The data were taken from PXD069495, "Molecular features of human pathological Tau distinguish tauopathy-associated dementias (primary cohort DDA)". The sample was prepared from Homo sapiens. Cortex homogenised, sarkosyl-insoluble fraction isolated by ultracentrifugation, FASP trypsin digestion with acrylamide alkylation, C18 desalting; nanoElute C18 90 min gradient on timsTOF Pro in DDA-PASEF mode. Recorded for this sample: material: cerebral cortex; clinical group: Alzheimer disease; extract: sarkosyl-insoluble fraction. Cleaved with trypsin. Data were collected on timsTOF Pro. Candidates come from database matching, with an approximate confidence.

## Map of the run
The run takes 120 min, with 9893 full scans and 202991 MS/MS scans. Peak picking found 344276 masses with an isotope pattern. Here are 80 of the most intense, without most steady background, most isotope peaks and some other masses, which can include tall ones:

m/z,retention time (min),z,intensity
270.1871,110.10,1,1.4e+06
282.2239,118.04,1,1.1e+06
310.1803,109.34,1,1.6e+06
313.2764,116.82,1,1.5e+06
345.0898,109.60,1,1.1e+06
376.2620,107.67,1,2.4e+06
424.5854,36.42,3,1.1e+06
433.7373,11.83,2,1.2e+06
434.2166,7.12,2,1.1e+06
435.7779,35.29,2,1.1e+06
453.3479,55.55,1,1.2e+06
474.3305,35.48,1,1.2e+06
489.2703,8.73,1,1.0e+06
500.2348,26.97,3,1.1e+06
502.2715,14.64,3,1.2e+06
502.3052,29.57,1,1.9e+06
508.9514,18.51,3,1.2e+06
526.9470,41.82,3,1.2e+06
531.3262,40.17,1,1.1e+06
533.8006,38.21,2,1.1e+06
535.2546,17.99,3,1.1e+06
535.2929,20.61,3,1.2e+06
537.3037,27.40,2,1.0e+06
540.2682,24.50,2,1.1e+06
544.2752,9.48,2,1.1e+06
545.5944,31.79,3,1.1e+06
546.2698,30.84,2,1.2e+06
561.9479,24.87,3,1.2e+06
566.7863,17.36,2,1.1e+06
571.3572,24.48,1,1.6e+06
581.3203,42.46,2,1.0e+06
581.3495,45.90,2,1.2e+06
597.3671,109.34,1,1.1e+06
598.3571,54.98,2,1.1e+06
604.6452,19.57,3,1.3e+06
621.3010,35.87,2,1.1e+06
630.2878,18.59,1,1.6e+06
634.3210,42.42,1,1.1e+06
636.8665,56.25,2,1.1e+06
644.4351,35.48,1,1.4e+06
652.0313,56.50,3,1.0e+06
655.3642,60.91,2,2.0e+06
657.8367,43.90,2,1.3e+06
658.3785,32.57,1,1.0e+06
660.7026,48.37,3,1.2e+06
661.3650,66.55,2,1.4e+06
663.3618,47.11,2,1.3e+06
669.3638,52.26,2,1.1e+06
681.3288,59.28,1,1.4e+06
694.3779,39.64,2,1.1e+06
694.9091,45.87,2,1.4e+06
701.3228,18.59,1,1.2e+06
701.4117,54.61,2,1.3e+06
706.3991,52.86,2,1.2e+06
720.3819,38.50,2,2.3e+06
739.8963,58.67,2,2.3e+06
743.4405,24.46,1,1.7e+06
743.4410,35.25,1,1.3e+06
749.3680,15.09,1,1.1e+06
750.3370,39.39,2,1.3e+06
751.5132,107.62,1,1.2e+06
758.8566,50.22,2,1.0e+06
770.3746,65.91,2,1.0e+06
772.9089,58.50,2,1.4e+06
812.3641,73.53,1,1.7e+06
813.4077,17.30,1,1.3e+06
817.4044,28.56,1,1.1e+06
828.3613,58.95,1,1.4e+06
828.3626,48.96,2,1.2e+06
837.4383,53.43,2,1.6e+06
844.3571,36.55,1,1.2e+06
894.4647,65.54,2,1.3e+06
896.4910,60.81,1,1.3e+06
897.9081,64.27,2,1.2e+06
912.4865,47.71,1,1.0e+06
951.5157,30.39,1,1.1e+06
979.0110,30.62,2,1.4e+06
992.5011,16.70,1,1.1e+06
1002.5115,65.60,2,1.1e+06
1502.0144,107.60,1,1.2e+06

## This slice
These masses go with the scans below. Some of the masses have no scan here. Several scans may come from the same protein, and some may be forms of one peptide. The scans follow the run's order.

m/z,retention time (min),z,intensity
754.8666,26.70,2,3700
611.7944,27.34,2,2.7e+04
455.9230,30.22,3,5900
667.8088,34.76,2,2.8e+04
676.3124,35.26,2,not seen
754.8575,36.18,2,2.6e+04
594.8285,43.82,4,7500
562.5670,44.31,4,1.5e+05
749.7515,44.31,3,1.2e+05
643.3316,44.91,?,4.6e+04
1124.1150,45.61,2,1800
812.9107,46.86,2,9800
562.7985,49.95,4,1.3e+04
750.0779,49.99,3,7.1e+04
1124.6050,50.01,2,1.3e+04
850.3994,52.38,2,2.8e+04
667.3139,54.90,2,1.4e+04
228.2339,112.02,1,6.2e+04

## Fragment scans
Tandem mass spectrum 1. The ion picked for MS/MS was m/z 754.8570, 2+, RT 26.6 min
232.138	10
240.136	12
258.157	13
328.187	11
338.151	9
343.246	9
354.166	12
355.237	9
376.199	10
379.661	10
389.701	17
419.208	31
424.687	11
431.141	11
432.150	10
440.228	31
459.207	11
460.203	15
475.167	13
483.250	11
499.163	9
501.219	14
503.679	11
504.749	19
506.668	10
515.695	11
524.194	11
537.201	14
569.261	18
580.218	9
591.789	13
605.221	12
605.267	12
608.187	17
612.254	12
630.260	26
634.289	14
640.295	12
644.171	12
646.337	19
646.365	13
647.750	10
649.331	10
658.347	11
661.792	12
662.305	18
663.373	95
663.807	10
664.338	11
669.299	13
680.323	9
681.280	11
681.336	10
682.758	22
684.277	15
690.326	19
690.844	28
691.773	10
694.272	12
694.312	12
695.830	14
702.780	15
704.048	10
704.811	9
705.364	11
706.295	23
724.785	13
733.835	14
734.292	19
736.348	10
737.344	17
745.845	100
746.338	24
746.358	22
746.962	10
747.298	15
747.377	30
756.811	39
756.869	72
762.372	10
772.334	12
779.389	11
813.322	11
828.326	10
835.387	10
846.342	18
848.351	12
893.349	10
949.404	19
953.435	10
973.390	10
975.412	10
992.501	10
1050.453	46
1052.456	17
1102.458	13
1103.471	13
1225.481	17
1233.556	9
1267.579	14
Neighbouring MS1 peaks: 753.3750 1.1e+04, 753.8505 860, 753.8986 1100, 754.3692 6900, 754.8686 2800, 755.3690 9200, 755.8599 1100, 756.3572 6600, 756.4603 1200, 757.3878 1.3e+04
Sequence: ELEEETN(deam)AFNRR (high)
Source protein: Septin-8 (SEPTIN8, Q92599)
Peak annotations:
  745.845 precursor-H2O²⁺
  663.373 y5
  440.228 y7²⁺
  630.260 b5
  746.338 precursor-NH3²⁺
  504.749 y8²⁺
  646.337 y5-NH3
  690.326 y11²⁺
  569.261 y9²⁺
  846.342 b7
  389.701 y6²⁺
  501.219 b4
  475.167 int EETN(deam)
  354.166 b3-H2O
  612.254 b5-H2O
  681.336 y11-H2O²⁺
  828.326 b7-H2O

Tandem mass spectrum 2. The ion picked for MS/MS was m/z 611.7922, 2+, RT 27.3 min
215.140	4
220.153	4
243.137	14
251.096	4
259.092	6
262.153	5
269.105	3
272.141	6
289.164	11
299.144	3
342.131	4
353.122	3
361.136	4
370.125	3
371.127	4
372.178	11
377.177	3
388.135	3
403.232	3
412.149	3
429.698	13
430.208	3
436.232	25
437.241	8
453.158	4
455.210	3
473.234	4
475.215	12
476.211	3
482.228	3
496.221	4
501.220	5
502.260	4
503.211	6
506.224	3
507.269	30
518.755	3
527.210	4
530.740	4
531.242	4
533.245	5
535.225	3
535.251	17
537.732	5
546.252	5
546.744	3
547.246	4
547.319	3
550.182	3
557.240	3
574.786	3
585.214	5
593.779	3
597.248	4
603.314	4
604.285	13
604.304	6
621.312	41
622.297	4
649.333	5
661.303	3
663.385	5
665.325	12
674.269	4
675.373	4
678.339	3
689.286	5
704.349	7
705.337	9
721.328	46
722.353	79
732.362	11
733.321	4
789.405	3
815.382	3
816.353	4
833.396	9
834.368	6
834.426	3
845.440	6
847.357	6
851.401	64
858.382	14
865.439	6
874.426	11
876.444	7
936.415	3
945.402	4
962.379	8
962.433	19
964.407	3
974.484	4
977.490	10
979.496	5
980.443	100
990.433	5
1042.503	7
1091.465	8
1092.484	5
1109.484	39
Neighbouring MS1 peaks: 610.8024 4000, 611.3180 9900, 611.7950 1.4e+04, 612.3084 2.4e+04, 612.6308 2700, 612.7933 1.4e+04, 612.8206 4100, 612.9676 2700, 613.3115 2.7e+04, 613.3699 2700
Sequence: LEEETNAFNR (high)
Source protein: Septin-8 (SEPTIN8, Q92599)
Peak annotations:
  980.443 y8
  722.353 y6
  851.401 y7
  621.312 y5
  1109.484 y9
  507.269 y4
  436.232 y3
  962.433 y8-H2O
  243.137 b2
  604.285 y5-NH3
  372.178 b3
  289.164 y2
  833.396 y7-H2O
  705.337 y6-NH3
  1091.465 y9-H2O
  704.349 y6-H2O
  834.368 y7-NH3
  259.092 int EE
  501.220 b4
  215.140 a2
  388.135 int EEE
  370.125 int EEE-H2O

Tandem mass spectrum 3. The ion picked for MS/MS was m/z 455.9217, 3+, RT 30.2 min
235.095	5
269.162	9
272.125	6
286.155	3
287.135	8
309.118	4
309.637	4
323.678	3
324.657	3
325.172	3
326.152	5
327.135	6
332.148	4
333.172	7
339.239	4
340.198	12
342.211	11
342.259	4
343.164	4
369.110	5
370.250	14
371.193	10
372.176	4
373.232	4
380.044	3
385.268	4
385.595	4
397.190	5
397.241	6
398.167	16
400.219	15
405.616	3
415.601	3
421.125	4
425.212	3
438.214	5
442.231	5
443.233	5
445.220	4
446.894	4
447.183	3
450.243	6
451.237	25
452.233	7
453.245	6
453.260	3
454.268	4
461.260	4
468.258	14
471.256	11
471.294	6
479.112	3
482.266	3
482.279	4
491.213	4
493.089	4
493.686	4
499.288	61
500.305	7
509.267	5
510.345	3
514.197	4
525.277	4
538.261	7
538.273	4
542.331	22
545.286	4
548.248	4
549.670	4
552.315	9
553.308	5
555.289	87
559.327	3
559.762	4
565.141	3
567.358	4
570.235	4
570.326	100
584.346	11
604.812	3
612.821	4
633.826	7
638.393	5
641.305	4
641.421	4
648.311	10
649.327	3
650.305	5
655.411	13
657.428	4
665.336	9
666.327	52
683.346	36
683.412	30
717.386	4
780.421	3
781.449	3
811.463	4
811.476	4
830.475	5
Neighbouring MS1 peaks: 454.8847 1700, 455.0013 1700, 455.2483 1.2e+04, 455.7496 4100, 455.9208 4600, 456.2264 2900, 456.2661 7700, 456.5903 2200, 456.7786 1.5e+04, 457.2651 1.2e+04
Sequence: KAAVEALQSQALH (high)
Source protein: Septin-8 (SEPTIN8, Q92599)
Peak annotations:
  570.326 b6
  555.289 y5
  499.288 b5
  666.327 y6-NH3
  683.346 y6
  683.412 b7
  451.237 y4-NH3
  542.331 a6
  400.219 int ALQS
  468.258 y4
  370.250 b4
  655.411 a7
  340.198 y3
  342.211 b7²⁺
  371.193 int AAVE
  665.336 y6-H2O
  269.162 y2
  552.315 b6-H2O
  287.135 int SQA
  333.172 y6-H2O²⁺
  538.261 y5-NH3
  471.294 a5
  450.243 precursor-NH3³⁺
  442.231 int EALQ
  553.308 b6-NH3
  811.463 b8
  482.266 b5-NH3

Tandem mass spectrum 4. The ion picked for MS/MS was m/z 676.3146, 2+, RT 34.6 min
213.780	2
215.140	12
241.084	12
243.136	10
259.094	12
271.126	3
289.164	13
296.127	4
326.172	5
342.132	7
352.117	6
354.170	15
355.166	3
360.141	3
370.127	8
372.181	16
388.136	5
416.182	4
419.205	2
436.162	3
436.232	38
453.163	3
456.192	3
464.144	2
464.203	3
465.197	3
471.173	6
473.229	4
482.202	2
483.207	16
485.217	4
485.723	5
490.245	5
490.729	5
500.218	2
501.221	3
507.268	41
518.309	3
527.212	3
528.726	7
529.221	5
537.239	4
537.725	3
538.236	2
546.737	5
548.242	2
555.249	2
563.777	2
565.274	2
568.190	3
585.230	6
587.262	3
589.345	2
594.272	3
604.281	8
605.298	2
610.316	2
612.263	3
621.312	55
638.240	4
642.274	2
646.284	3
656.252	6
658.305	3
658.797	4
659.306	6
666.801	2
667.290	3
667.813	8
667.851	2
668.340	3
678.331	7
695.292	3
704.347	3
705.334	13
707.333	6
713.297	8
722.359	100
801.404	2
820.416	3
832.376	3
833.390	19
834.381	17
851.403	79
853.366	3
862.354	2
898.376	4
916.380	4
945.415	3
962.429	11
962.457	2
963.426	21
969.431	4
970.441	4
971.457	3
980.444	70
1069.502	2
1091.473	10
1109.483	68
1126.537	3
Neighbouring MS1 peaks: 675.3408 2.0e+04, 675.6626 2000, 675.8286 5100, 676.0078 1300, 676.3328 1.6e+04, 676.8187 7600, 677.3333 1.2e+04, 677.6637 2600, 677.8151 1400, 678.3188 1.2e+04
Against scan 2, the neutral mass is about 129.04 Da heavier. Shared peaks include that scan's y2, y3, y4, y5, y6, y7, y8 and y9. Shifted by that mass: that scan's b2 to 372.181 (b3 here), b3 to 501.221 (b4 here).
Sequence: ELEEETNAFNR (high)
Source protein: Septin-8 (SEPTIN8, Q92599)
Peak annotations:
  722.359 y6
  851.403 y7
  980.444 y8
  1109.483 y9
  621.312 y5
  507.268 y4
  436.232 y3
  963.426 y8-NH3
  833.390 y7-H2O
  834.381 y7-NH3
  483.207 b4-H2O
  372.181 b3
  354.170 b3-H2O
  705.334 y6-NH3
  289.164 y2
  259.094 int EE
  215.140 a2
  241.084 int EE-H2O
  962.429 y8-H2O
  1091.473 y9-H2O
  243.136 b2
  713.297 b6-H2O
  370.127 int EEE-H2O
  604.281 y5-NH3
  342.132 int EET-H2O
  546.737 y9-NH3²⁺
  388.136 int EEE
  490.245 y4-NH3
  490.729 y8²⁺
  916.380 b8
  898.376 b8-H2O
  416.182 int ETNA
  473.229 a4
  501.221 b4
  360.141 int EET
  704.347 y6-H2O
  419.205 y3-NH3
  555.249 y9²⁺

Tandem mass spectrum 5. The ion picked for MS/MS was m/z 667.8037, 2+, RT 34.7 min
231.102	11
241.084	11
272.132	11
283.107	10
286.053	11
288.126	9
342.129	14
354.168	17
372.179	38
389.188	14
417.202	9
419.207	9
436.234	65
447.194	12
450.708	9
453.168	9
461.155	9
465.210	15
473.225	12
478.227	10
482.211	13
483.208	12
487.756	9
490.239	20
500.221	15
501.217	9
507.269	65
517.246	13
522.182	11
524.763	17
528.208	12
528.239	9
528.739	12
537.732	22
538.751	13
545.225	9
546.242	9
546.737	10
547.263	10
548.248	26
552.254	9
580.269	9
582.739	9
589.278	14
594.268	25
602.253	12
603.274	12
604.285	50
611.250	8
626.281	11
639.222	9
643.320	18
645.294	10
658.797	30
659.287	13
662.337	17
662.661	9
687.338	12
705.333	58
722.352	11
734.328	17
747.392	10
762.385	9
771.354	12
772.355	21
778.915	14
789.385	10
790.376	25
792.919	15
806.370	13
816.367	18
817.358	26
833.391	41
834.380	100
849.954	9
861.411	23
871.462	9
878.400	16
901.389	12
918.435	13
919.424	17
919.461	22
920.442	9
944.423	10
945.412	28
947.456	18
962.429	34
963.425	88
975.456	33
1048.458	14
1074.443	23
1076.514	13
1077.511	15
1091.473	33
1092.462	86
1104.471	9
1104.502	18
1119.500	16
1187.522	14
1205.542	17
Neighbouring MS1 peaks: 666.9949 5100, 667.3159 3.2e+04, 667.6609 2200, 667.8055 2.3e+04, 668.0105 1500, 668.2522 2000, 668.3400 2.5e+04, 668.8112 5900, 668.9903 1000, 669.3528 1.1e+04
Sequence: not identified

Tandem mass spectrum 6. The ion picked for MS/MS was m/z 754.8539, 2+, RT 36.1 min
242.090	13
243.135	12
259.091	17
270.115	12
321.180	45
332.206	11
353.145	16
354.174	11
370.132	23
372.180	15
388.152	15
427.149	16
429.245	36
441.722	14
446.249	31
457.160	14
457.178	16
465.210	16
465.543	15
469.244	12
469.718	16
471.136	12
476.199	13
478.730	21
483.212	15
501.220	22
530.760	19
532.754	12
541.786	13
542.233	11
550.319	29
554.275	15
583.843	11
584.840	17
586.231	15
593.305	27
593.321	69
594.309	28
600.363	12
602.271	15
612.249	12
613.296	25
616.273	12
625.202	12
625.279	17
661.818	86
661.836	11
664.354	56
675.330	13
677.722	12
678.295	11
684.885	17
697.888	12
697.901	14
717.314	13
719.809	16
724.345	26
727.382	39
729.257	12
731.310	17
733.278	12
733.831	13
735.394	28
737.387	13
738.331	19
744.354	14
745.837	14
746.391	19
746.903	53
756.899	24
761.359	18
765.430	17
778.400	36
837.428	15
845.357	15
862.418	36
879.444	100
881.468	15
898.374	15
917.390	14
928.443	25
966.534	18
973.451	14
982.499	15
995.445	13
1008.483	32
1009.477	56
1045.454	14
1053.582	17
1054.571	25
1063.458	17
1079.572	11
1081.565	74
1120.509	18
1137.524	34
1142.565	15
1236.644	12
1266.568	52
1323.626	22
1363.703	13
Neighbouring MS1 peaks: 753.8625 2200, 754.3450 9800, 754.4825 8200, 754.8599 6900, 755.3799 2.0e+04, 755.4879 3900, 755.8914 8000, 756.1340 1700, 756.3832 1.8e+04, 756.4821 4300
Relative to scan 4, the neutral mass is about 157.08 Da heavier. The peaks in common include that scan's b2, b3 and b4. Moved by the same mass: scan 4's y2 to 446.249 (y3 here), y3 to 593.321 (y4 here), y4 to 664.354 (y5 here), y5 to 778.400 (y6 here), y6 to 879.444 (y7 here).
Sequence: ELEEETNAFNRR(cit) (low); or ELEEETNAFNR(cit)R (very low)
Source protein: Septin-8 (SEPTIN8, Q92599)
Peak annotations, assuming the first:
  879.444 y7
  593.321 y4
  664.354 y5
  1266.568 y10
  862.418 y7-NH3
  778.400 y6
  1137.524 y9
  1008.483 y8
  446.249 y3
  501.220 b4
  761.359 y6-NH3
  1120.509 y9-NH3
  1063.458 b9
  625.279 y10-NH3²⁺
  731.310 b6
  845.357 b7
  898.374 b8-H2O
  372.180 b3
  483.212 b4-H2O
  745.837 precursor-H2O²⁺
  1045.454 b9-H2O
  612.249 b5-H2O
  243.135 b2
  332.206 y2

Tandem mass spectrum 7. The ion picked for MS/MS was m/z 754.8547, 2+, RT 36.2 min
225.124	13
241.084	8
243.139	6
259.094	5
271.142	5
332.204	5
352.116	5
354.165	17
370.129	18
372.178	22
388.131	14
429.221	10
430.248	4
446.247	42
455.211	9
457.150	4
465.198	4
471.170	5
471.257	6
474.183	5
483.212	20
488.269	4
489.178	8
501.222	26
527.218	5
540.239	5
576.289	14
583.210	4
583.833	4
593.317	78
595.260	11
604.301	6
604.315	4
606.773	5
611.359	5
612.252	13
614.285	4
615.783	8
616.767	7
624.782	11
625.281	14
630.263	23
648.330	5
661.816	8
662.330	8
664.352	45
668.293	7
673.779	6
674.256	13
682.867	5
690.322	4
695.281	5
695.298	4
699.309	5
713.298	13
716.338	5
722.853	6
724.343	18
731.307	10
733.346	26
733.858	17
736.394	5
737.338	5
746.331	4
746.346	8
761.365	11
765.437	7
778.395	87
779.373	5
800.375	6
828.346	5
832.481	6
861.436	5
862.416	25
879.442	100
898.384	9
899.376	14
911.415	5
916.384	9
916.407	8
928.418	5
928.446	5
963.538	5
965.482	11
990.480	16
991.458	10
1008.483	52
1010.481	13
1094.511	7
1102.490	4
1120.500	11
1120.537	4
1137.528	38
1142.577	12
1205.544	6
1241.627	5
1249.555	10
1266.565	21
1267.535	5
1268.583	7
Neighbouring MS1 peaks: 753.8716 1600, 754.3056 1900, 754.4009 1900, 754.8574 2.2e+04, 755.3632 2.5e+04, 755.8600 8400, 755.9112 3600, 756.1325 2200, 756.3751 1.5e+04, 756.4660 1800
The same precursor as scan 1, but 10 min later. A modification may sit on another residue here, which would move the fragments between the two sites. Shared peaks include that scan's b4, b5 and y11²⁺.
Sequence: ELEEETNAFNRR(cit) (medium); or ELEEETNAFNR(cit)R (very low)
Source protein: Septin-8 (SEPTIN8, Q92599)
Peak annotations, assuming the first:
  879.442 y7
  778.395 y6
  593.317 y4
  1008.483 y8
  664.352 y5
  446.247 y3
  1137.528 y9
  501.222 b4
  862.416 y7-NH3
  630.263 b5
  372.178 b3
  1266.565 y10
  483.212 b4-H2O
  354.165 b3-H2O
  990.480 y8-H2O
  576.289 y4-NH3
  625.281 y10-NH3²⁺
  225.124 b2-H2O
  612.252 b5-H2O
  713.298 b6-H2O
  761.365 y6-NH3
  1120.500 y9-NH3
  624.782 y10-H2O²⁺
  1249.555 y10-NH3
  429.221 y3-NH3
  731.307 b6
  991.458 y8-NH3
  898.384 b8-H2O
  916.384 b8
  746.346 precursor-NH3²⁺
  241.084 int EE-H2O
  489.178 int EEET
  332.204 y2
  259.094 int EE
  861.436 y7-H2O
  474.183 int EETN
  690.322 y11²⁺

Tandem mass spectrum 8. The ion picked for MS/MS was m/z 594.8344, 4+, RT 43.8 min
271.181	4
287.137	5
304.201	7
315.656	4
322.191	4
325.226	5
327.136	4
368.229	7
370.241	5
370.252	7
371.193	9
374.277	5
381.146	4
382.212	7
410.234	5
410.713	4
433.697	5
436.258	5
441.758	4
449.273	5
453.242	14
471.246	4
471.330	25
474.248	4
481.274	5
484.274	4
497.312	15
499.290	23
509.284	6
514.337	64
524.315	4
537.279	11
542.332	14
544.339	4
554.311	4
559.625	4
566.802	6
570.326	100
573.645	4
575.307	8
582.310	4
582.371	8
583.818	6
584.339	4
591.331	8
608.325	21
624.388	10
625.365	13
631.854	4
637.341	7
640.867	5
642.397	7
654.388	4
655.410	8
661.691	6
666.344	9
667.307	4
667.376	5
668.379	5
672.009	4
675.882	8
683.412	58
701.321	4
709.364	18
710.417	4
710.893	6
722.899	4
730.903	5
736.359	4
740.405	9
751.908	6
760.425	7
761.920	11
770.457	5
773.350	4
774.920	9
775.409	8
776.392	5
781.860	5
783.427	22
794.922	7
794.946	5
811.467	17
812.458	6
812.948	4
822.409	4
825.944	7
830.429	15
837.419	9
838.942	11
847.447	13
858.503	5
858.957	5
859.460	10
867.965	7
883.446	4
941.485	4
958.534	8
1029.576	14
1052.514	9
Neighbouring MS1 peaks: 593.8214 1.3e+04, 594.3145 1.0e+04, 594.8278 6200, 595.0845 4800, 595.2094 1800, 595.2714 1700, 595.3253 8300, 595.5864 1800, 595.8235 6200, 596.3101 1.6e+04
Compared with scan 3, the neutral mass is about 1010.57 Da heavier. The peaks in common include scan 3's b4, b5, b6, b7 and b8.
Sequence: KAAVEALQSQALHATSQQPLR(cit)K (fairly high)
Source protein: Septin-8 (SEPTIN8, Q92599)
Peak annotations:
  570.326 b6
  514.337 y4
  683.412 b7
  499.290 b5
  783.427 y14²⁺
  811.467 b8
  497.312 y4-NH3
  542.332 a6
  1029.576 y9
  625.365 y5-NH3
  847.447 y15²⁺
  838.942 y15-NH3²⁺
  859.460 b17-NH3²⁺
  371.193 int AAVE
  774.920 y14-NH3²⁺
  958.534 y8
  575.307 y10-NH3²⁺
  675.882 y12²⁺
  304.201 y2
  794.922 b16-H2O²⁺
  642.397 y5
  760.425 b15²⁺
  368.229 int PLR(cit)
  867.965 b17²⁺
  583.818 y10²⁺
  751.908 b15-NH3²⁺
  287.137 int SQA
  730.903 y13-H2O²⁺
  667.376 y12-NH3²⁺
  481.274 b5-H2O
  858.957 b17-H2O²⁺
  370.241 b4
  770.457 y6
  271.181 b3
  322.191 int ALH
  631.854 y11-NH3²⁺

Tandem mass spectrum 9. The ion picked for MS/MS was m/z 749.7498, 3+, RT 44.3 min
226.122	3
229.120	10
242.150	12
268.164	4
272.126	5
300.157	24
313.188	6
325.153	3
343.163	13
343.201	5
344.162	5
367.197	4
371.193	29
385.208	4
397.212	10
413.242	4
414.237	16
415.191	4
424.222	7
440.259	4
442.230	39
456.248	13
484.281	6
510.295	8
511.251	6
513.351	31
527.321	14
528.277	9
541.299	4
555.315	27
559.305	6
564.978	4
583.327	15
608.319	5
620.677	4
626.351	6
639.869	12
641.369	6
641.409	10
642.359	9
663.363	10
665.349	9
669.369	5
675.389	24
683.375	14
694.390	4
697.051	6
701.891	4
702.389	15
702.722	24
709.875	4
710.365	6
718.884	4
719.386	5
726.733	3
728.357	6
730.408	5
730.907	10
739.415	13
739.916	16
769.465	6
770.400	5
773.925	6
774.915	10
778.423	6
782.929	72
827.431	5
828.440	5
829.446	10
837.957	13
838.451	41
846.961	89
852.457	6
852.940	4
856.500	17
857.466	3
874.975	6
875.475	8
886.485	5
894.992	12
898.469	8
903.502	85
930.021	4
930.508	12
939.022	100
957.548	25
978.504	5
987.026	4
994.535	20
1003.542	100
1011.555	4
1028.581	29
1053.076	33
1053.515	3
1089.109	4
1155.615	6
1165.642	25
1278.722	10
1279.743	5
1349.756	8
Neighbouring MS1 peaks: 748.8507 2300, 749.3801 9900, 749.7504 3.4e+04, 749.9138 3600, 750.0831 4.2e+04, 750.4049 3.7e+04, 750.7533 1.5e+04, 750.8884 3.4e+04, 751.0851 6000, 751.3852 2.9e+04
Sequence: AAVEALQSQALHATSQQPLRK (high)
Source protein: Septin-8 (SEPTIN8, Q92599)
Peak annotations:
  939.022 y17²⁺
  1003.542 y18²⁺
  846.961 y15²⁺
  903.502 y16²⁺
  782.929 y14²⁺
  838.451 y15-NH3²⁺
  442.230 b5
  1053.076 y19²⁺
  513.351 y4
  1028.581 y9
  371.193 b4
  555.315 b6
  957.548 y8
  1165.642 y10
  702.722 y19³⁺+i
  675.389 y12²⁺
  300.157 int AVE
  994.535 y18-H2O²⁺
  856.500 y7
  414.237 a5
  739.916 y13²⁺+i
  702.389 y19³⁺
  583.327 y10²⁺
  527.321 a6
  683.375 b7
  739.415 y13²⁺
  837.957 y15-H2O²⁺
  242.150 b3
  639.869 y11²⁺
  894.992 y16-NH3²⁺
  930.508 y17-NH3²⁺
  730.907 y13-NH3²⁺
  1278.722 y11
  229.120 int VE
  641.409 y5
  1349.756 y12
  898.469 b9
  424.222 b5-H2O
  773.925 y14-H2O²⁺
  769.465 y6
  313.188 int ALQ
  730.408 y13-H2O²⁺
  669.369 y18³⁺
  770.400 b8
  413.242 int VEAL
  415.191 int QSQA
  930.021 y17-H2O²⁺
  1011.555 y9-NH3

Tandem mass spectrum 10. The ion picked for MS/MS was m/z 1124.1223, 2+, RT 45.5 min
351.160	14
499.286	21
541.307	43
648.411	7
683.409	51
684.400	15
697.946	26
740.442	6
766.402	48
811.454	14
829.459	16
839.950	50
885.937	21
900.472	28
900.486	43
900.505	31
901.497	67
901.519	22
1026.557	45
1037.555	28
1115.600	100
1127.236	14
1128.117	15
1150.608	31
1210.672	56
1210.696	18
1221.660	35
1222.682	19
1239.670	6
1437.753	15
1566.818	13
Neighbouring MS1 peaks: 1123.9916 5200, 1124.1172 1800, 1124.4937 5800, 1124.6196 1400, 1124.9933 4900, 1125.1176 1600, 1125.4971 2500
Against scan 3, the neutral mass is about 881.49 Da heavier. The peaks in common include that scan's b5, b7 and b8. Shifted by that mass: that scan's y3 to 1221.660 (y11 here).
Sequence: KAAVEALQSQALHATSQQPLR (fairly high)
Source protein: Septin-8 (SEPTIN8, Q92599)
Peak annotations:
  1115.600 precursor-NH3²⁺
  1210.672 b12
  683.409 b7
  1026.557 b10
  900.486 y8
  1221.660 y11
  1037.555 y9
  499.286 b5
  829.459 y7
  811.454 b8

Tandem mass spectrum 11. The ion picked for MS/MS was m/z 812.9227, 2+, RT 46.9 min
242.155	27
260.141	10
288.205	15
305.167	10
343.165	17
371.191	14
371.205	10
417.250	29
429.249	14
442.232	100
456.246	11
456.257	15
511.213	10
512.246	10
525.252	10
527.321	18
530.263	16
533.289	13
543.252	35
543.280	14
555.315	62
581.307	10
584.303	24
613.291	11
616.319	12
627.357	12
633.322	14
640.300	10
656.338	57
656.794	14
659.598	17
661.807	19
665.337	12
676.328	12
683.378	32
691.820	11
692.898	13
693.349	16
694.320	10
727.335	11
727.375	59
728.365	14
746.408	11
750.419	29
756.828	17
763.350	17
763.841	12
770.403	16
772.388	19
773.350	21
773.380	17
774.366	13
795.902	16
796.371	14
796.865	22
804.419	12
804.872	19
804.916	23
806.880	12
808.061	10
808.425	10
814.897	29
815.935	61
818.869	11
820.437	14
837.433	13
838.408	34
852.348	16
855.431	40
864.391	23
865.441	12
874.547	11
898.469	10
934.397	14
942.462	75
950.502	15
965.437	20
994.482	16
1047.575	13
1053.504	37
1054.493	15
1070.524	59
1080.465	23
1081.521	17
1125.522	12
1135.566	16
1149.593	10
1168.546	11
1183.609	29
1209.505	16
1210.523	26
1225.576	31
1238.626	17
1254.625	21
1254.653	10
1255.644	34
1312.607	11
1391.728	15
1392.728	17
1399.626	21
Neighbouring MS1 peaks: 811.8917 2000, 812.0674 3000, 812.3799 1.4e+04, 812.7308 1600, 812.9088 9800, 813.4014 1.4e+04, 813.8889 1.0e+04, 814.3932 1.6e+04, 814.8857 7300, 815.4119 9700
Against scan 9, this peptide measures about 622.40 Da lighter. The peaks in common include that scan's b4, b5, b6, b7, b8 and b9. Moved by the same mass: that scan's y10 to 543.252 (y5 here), y11 to 656.338 (y6 here), y12 to 727.375 (y7 here).
Sequence: AAVEALQSQALHATSQ (high)
Source protein: Septin-8 (SEPTIN8, Q92599)
Peak annotations:
  442.232 b5
  942.462 y9
  555.315 b6
  727.375 y7
  1070.524 y10
  656.338 y6
  855.431 y8
  1053.504 y10-NH3
  543.252 y5
  838.408 y8-NH3
  683.378 b7
  1183.609 y11
  804.916 precursor-NH3²⁺+i
  527.321 a6
  1392.728 b14+i
  770.403 b8
  1391.728 b14
  371.191 b4
  837.433 y8-H2O
  804.419 precursor-NH3²⁺
  1254.653 y12
  898.469 b9

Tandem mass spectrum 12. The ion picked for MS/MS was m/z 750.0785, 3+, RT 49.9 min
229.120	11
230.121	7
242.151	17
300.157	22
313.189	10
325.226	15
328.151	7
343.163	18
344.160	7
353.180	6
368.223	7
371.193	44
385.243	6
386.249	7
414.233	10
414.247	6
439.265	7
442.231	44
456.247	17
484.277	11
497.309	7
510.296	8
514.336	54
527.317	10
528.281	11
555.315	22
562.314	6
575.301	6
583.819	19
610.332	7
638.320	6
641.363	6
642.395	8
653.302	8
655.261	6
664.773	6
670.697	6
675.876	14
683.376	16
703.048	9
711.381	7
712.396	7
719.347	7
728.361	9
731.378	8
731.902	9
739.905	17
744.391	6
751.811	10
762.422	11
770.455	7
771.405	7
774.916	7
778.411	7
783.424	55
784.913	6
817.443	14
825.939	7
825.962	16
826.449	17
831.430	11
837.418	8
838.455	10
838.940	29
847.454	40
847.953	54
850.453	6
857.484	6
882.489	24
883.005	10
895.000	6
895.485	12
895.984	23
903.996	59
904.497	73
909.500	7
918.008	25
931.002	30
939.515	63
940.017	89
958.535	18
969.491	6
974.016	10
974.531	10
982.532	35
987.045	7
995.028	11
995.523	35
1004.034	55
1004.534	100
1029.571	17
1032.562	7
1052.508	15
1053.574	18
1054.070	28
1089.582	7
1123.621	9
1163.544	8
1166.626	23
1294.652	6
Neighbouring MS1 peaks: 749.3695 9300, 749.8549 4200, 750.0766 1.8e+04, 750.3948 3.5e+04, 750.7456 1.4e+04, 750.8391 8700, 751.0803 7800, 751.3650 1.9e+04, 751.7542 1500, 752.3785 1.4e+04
Sequence: none found

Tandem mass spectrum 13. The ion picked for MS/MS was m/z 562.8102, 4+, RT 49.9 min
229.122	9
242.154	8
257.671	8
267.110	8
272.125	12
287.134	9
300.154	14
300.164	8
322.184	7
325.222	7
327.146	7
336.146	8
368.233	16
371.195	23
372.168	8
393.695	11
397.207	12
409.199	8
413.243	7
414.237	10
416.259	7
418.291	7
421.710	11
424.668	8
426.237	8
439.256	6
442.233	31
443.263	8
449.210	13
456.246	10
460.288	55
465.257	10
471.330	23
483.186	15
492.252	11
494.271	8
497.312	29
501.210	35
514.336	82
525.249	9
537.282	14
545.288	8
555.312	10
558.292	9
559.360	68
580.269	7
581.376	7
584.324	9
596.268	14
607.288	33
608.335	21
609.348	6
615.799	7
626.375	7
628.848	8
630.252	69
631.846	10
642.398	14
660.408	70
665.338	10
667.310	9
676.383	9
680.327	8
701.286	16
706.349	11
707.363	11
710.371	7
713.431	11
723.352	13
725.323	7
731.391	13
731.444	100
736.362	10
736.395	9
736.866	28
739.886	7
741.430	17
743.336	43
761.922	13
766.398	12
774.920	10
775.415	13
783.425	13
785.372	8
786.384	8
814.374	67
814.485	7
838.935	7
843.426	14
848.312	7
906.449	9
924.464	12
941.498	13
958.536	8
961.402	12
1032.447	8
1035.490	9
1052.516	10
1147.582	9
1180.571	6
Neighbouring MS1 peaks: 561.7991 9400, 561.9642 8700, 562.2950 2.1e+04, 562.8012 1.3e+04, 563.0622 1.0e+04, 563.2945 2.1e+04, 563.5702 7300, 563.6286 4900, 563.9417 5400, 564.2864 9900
Sequence: unidentified

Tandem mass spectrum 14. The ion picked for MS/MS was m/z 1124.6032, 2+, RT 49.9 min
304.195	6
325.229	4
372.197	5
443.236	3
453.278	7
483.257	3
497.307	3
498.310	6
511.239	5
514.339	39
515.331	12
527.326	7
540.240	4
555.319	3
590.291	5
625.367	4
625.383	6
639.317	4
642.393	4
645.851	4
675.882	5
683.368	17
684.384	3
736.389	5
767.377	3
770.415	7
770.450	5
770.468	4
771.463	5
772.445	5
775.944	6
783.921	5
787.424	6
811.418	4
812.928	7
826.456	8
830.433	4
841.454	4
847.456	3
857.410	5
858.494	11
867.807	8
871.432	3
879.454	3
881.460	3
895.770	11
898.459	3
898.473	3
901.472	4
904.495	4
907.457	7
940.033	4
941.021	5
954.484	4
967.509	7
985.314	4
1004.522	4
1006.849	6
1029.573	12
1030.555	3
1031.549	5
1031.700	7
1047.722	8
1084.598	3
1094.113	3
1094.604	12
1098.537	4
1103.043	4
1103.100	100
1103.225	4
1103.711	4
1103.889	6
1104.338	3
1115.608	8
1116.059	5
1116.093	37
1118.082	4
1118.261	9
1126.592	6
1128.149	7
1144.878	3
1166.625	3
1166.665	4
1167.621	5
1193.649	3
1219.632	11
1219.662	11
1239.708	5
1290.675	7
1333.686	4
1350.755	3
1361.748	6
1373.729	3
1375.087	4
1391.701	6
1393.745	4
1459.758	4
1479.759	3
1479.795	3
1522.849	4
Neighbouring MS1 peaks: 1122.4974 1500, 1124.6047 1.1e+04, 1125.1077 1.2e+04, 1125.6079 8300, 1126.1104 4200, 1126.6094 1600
Sequence: not identified

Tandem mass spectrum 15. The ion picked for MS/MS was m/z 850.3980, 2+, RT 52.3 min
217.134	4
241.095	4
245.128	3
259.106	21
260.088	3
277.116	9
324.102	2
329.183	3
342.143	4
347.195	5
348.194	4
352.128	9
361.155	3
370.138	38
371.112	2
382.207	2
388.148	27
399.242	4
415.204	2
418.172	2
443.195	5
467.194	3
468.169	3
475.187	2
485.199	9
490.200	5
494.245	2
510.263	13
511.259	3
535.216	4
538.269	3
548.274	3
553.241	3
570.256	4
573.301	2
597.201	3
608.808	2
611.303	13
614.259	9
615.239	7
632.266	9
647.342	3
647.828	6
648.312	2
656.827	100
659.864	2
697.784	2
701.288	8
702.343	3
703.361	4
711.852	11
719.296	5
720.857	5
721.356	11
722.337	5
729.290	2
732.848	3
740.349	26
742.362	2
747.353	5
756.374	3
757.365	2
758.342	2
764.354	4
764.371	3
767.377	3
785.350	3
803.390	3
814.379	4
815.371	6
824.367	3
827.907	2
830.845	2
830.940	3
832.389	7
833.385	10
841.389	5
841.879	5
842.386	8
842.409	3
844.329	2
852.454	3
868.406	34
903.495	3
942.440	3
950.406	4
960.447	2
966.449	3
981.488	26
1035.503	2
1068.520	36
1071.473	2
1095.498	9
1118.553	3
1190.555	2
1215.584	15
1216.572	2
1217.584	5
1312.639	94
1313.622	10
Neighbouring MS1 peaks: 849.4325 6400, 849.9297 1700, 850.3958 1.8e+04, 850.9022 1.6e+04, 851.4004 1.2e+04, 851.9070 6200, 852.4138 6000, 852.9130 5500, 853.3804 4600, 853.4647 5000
Sequence: GDSQPFSLQETYEAK (high)
Source protein: Septin-8 (SEPTIN8, Q92599)
Peak annotations:
  656.827 y11²⁺
  1312.639 y11
  370.138 b4-H2O
  1068.520 y9
  868.406 y7
  388.148 b4
  981.488 y8
  740.349 y6
  1215.584 y10
  510.263 y4
  611.303 y5
  711.852 y12-H2O²⁺
  485.199 b5
  632.266 b6
  614.259 b6-H2O
  701.288 b7-H2O
  842.386 precursor-NH3²⁺+i
  615.239 b6-NH3
  832.389 b8
  647.828 y11-H2O²⁺
  815.371 b8-NH3
  841.389 precursor-H2O²⁺
  720.857 y12²⁺
  722.337 y6-H2O
  719.296 b7
  347.195 y3
  841.879 precursor-NH3²⁺
  217.134 int PF-CO
  814.379 b8-H2O
  348.194 int FSL
  260.088 b3
  329.183 y3-H2O
  245.128 int PF
  467.194 b5-H2O
  702.343 int PFSLQE
  942.440 b9-H2O
  764.371 y13²⁺
  468.169 b5-NH3
  648.312 y11-NH3²⁺
  1071.473 b10-H2O
  573.301 int PFSLQ
  371.112 b4-NH3
  960.447 b9
  1190.555 b11

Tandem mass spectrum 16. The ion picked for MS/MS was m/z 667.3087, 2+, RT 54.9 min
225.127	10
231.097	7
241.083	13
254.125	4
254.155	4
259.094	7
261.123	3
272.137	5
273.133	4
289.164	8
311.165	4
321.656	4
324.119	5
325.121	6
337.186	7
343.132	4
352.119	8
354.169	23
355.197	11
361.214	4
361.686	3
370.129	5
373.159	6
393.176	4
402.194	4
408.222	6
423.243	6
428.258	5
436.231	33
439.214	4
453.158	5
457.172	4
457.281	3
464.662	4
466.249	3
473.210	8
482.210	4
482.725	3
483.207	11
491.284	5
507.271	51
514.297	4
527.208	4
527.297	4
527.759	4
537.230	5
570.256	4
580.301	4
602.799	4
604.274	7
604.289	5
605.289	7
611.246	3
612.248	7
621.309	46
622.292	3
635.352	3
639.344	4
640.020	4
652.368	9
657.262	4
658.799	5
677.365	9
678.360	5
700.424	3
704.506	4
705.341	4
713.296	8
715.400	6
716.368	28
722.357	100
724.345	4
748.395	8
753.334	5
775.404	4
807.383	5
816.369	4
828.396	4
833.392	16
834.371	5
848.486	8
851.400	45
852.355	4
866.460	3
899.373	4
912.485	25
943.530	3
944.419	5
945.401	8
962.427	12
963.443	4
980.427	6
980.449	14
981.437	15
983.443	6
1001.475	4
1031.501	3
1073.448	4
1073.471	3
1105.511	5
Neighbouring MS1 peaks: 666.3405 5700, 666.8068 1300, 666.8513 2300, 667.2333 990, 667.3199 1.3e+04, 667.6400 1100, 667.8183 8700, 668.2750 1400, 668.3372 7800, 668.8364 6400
Relative to scan 4, this peptide measures about 18.01 Da lighter. Shared peaks include that scan's y2, y3, y4, y5, y6, y7 and y8. Moved by the same mass: scan 4's b2 to 225.127, b3 to 354.169, b4 to 483.207.
Sequence: (pyro)-ELEEETNAFNR (medium)
Source protein: Septin-8 (SEPTIN8, Q92599), if the peptide is right
Peak annotations:
  722.357 y6
  507.271 y4
  621.309 y5
  851.400 y7
  436.231 y3
  354.169 b3
  833.392 y7-H2O
  980.449 y8
  241.083 int EE-H2O
  962.427 y8-H2O
  483.207 b4
  225.127 b2
  713.296 b6
  289.164 y2
  259.094 int EE
  231.097 int ET
  612.248 b5
  604.289 y5-NH3
  272.137 y2-NH3
  658.799 precursor-NH3²⁺
  834.371 y7-NH3
  705.341 y6-NH3
  482.210 y8-NH3²⁺
  361.686 y6²⁺

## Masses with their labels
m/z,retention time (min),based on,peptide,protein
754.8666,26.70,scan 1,ELEEETN(deam)AFNRR,SEPTIN8
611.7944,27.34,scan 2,LEEETNAFNR,SEPTIN8
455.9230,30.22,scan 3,KAAVEALQSQALH,SEPTIN8
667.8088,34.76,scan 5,unlabelled,-
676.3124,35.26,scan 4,ELEEETNAFNR,SEPTIN8
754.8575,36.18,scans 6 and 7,ELEEETNAFNRR(cit) (site uncertain),SEPTIN8
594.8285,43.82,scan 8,KAAVEALQSQALHATSQQPLR(cit)K,SEPTIN8
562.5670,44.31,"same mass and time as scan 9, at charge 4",AAVEALQSQALHATSQQPLRK,SEPTIN8
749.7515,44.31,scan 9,AAVEALQSQALHATSQQPLRK,SEPTIN8
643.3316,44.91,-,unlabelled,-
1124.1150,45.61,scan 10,KAAVEALQSQALHATSQQPLR,SEPTIN8
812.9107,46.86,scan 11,AAVEALQSQALHATSQ,SEPTIN8
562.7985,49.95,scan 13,unlabelled,-
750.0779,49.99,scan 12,unlabelled,-
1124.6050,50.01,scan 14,unlabelled,-
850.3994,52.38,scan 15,GDSQPFSLQETYEAK,SEPTIN8
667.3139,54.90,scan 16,(pyro)-ELEEETNAFNR (uncertain),"SEPTIN8, if the peptide is right"
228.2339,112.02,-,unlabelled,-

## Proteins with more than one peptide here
- Scans 1, 2, 3, 4, 6, 7, 8, 9, 10, 11 and 15: 9 peptides of Septin-8 (SEPTIN8, Q92599). These scans cover residues 315-329 and 390-423 of its 483 residues. Scan 16 may belong here too.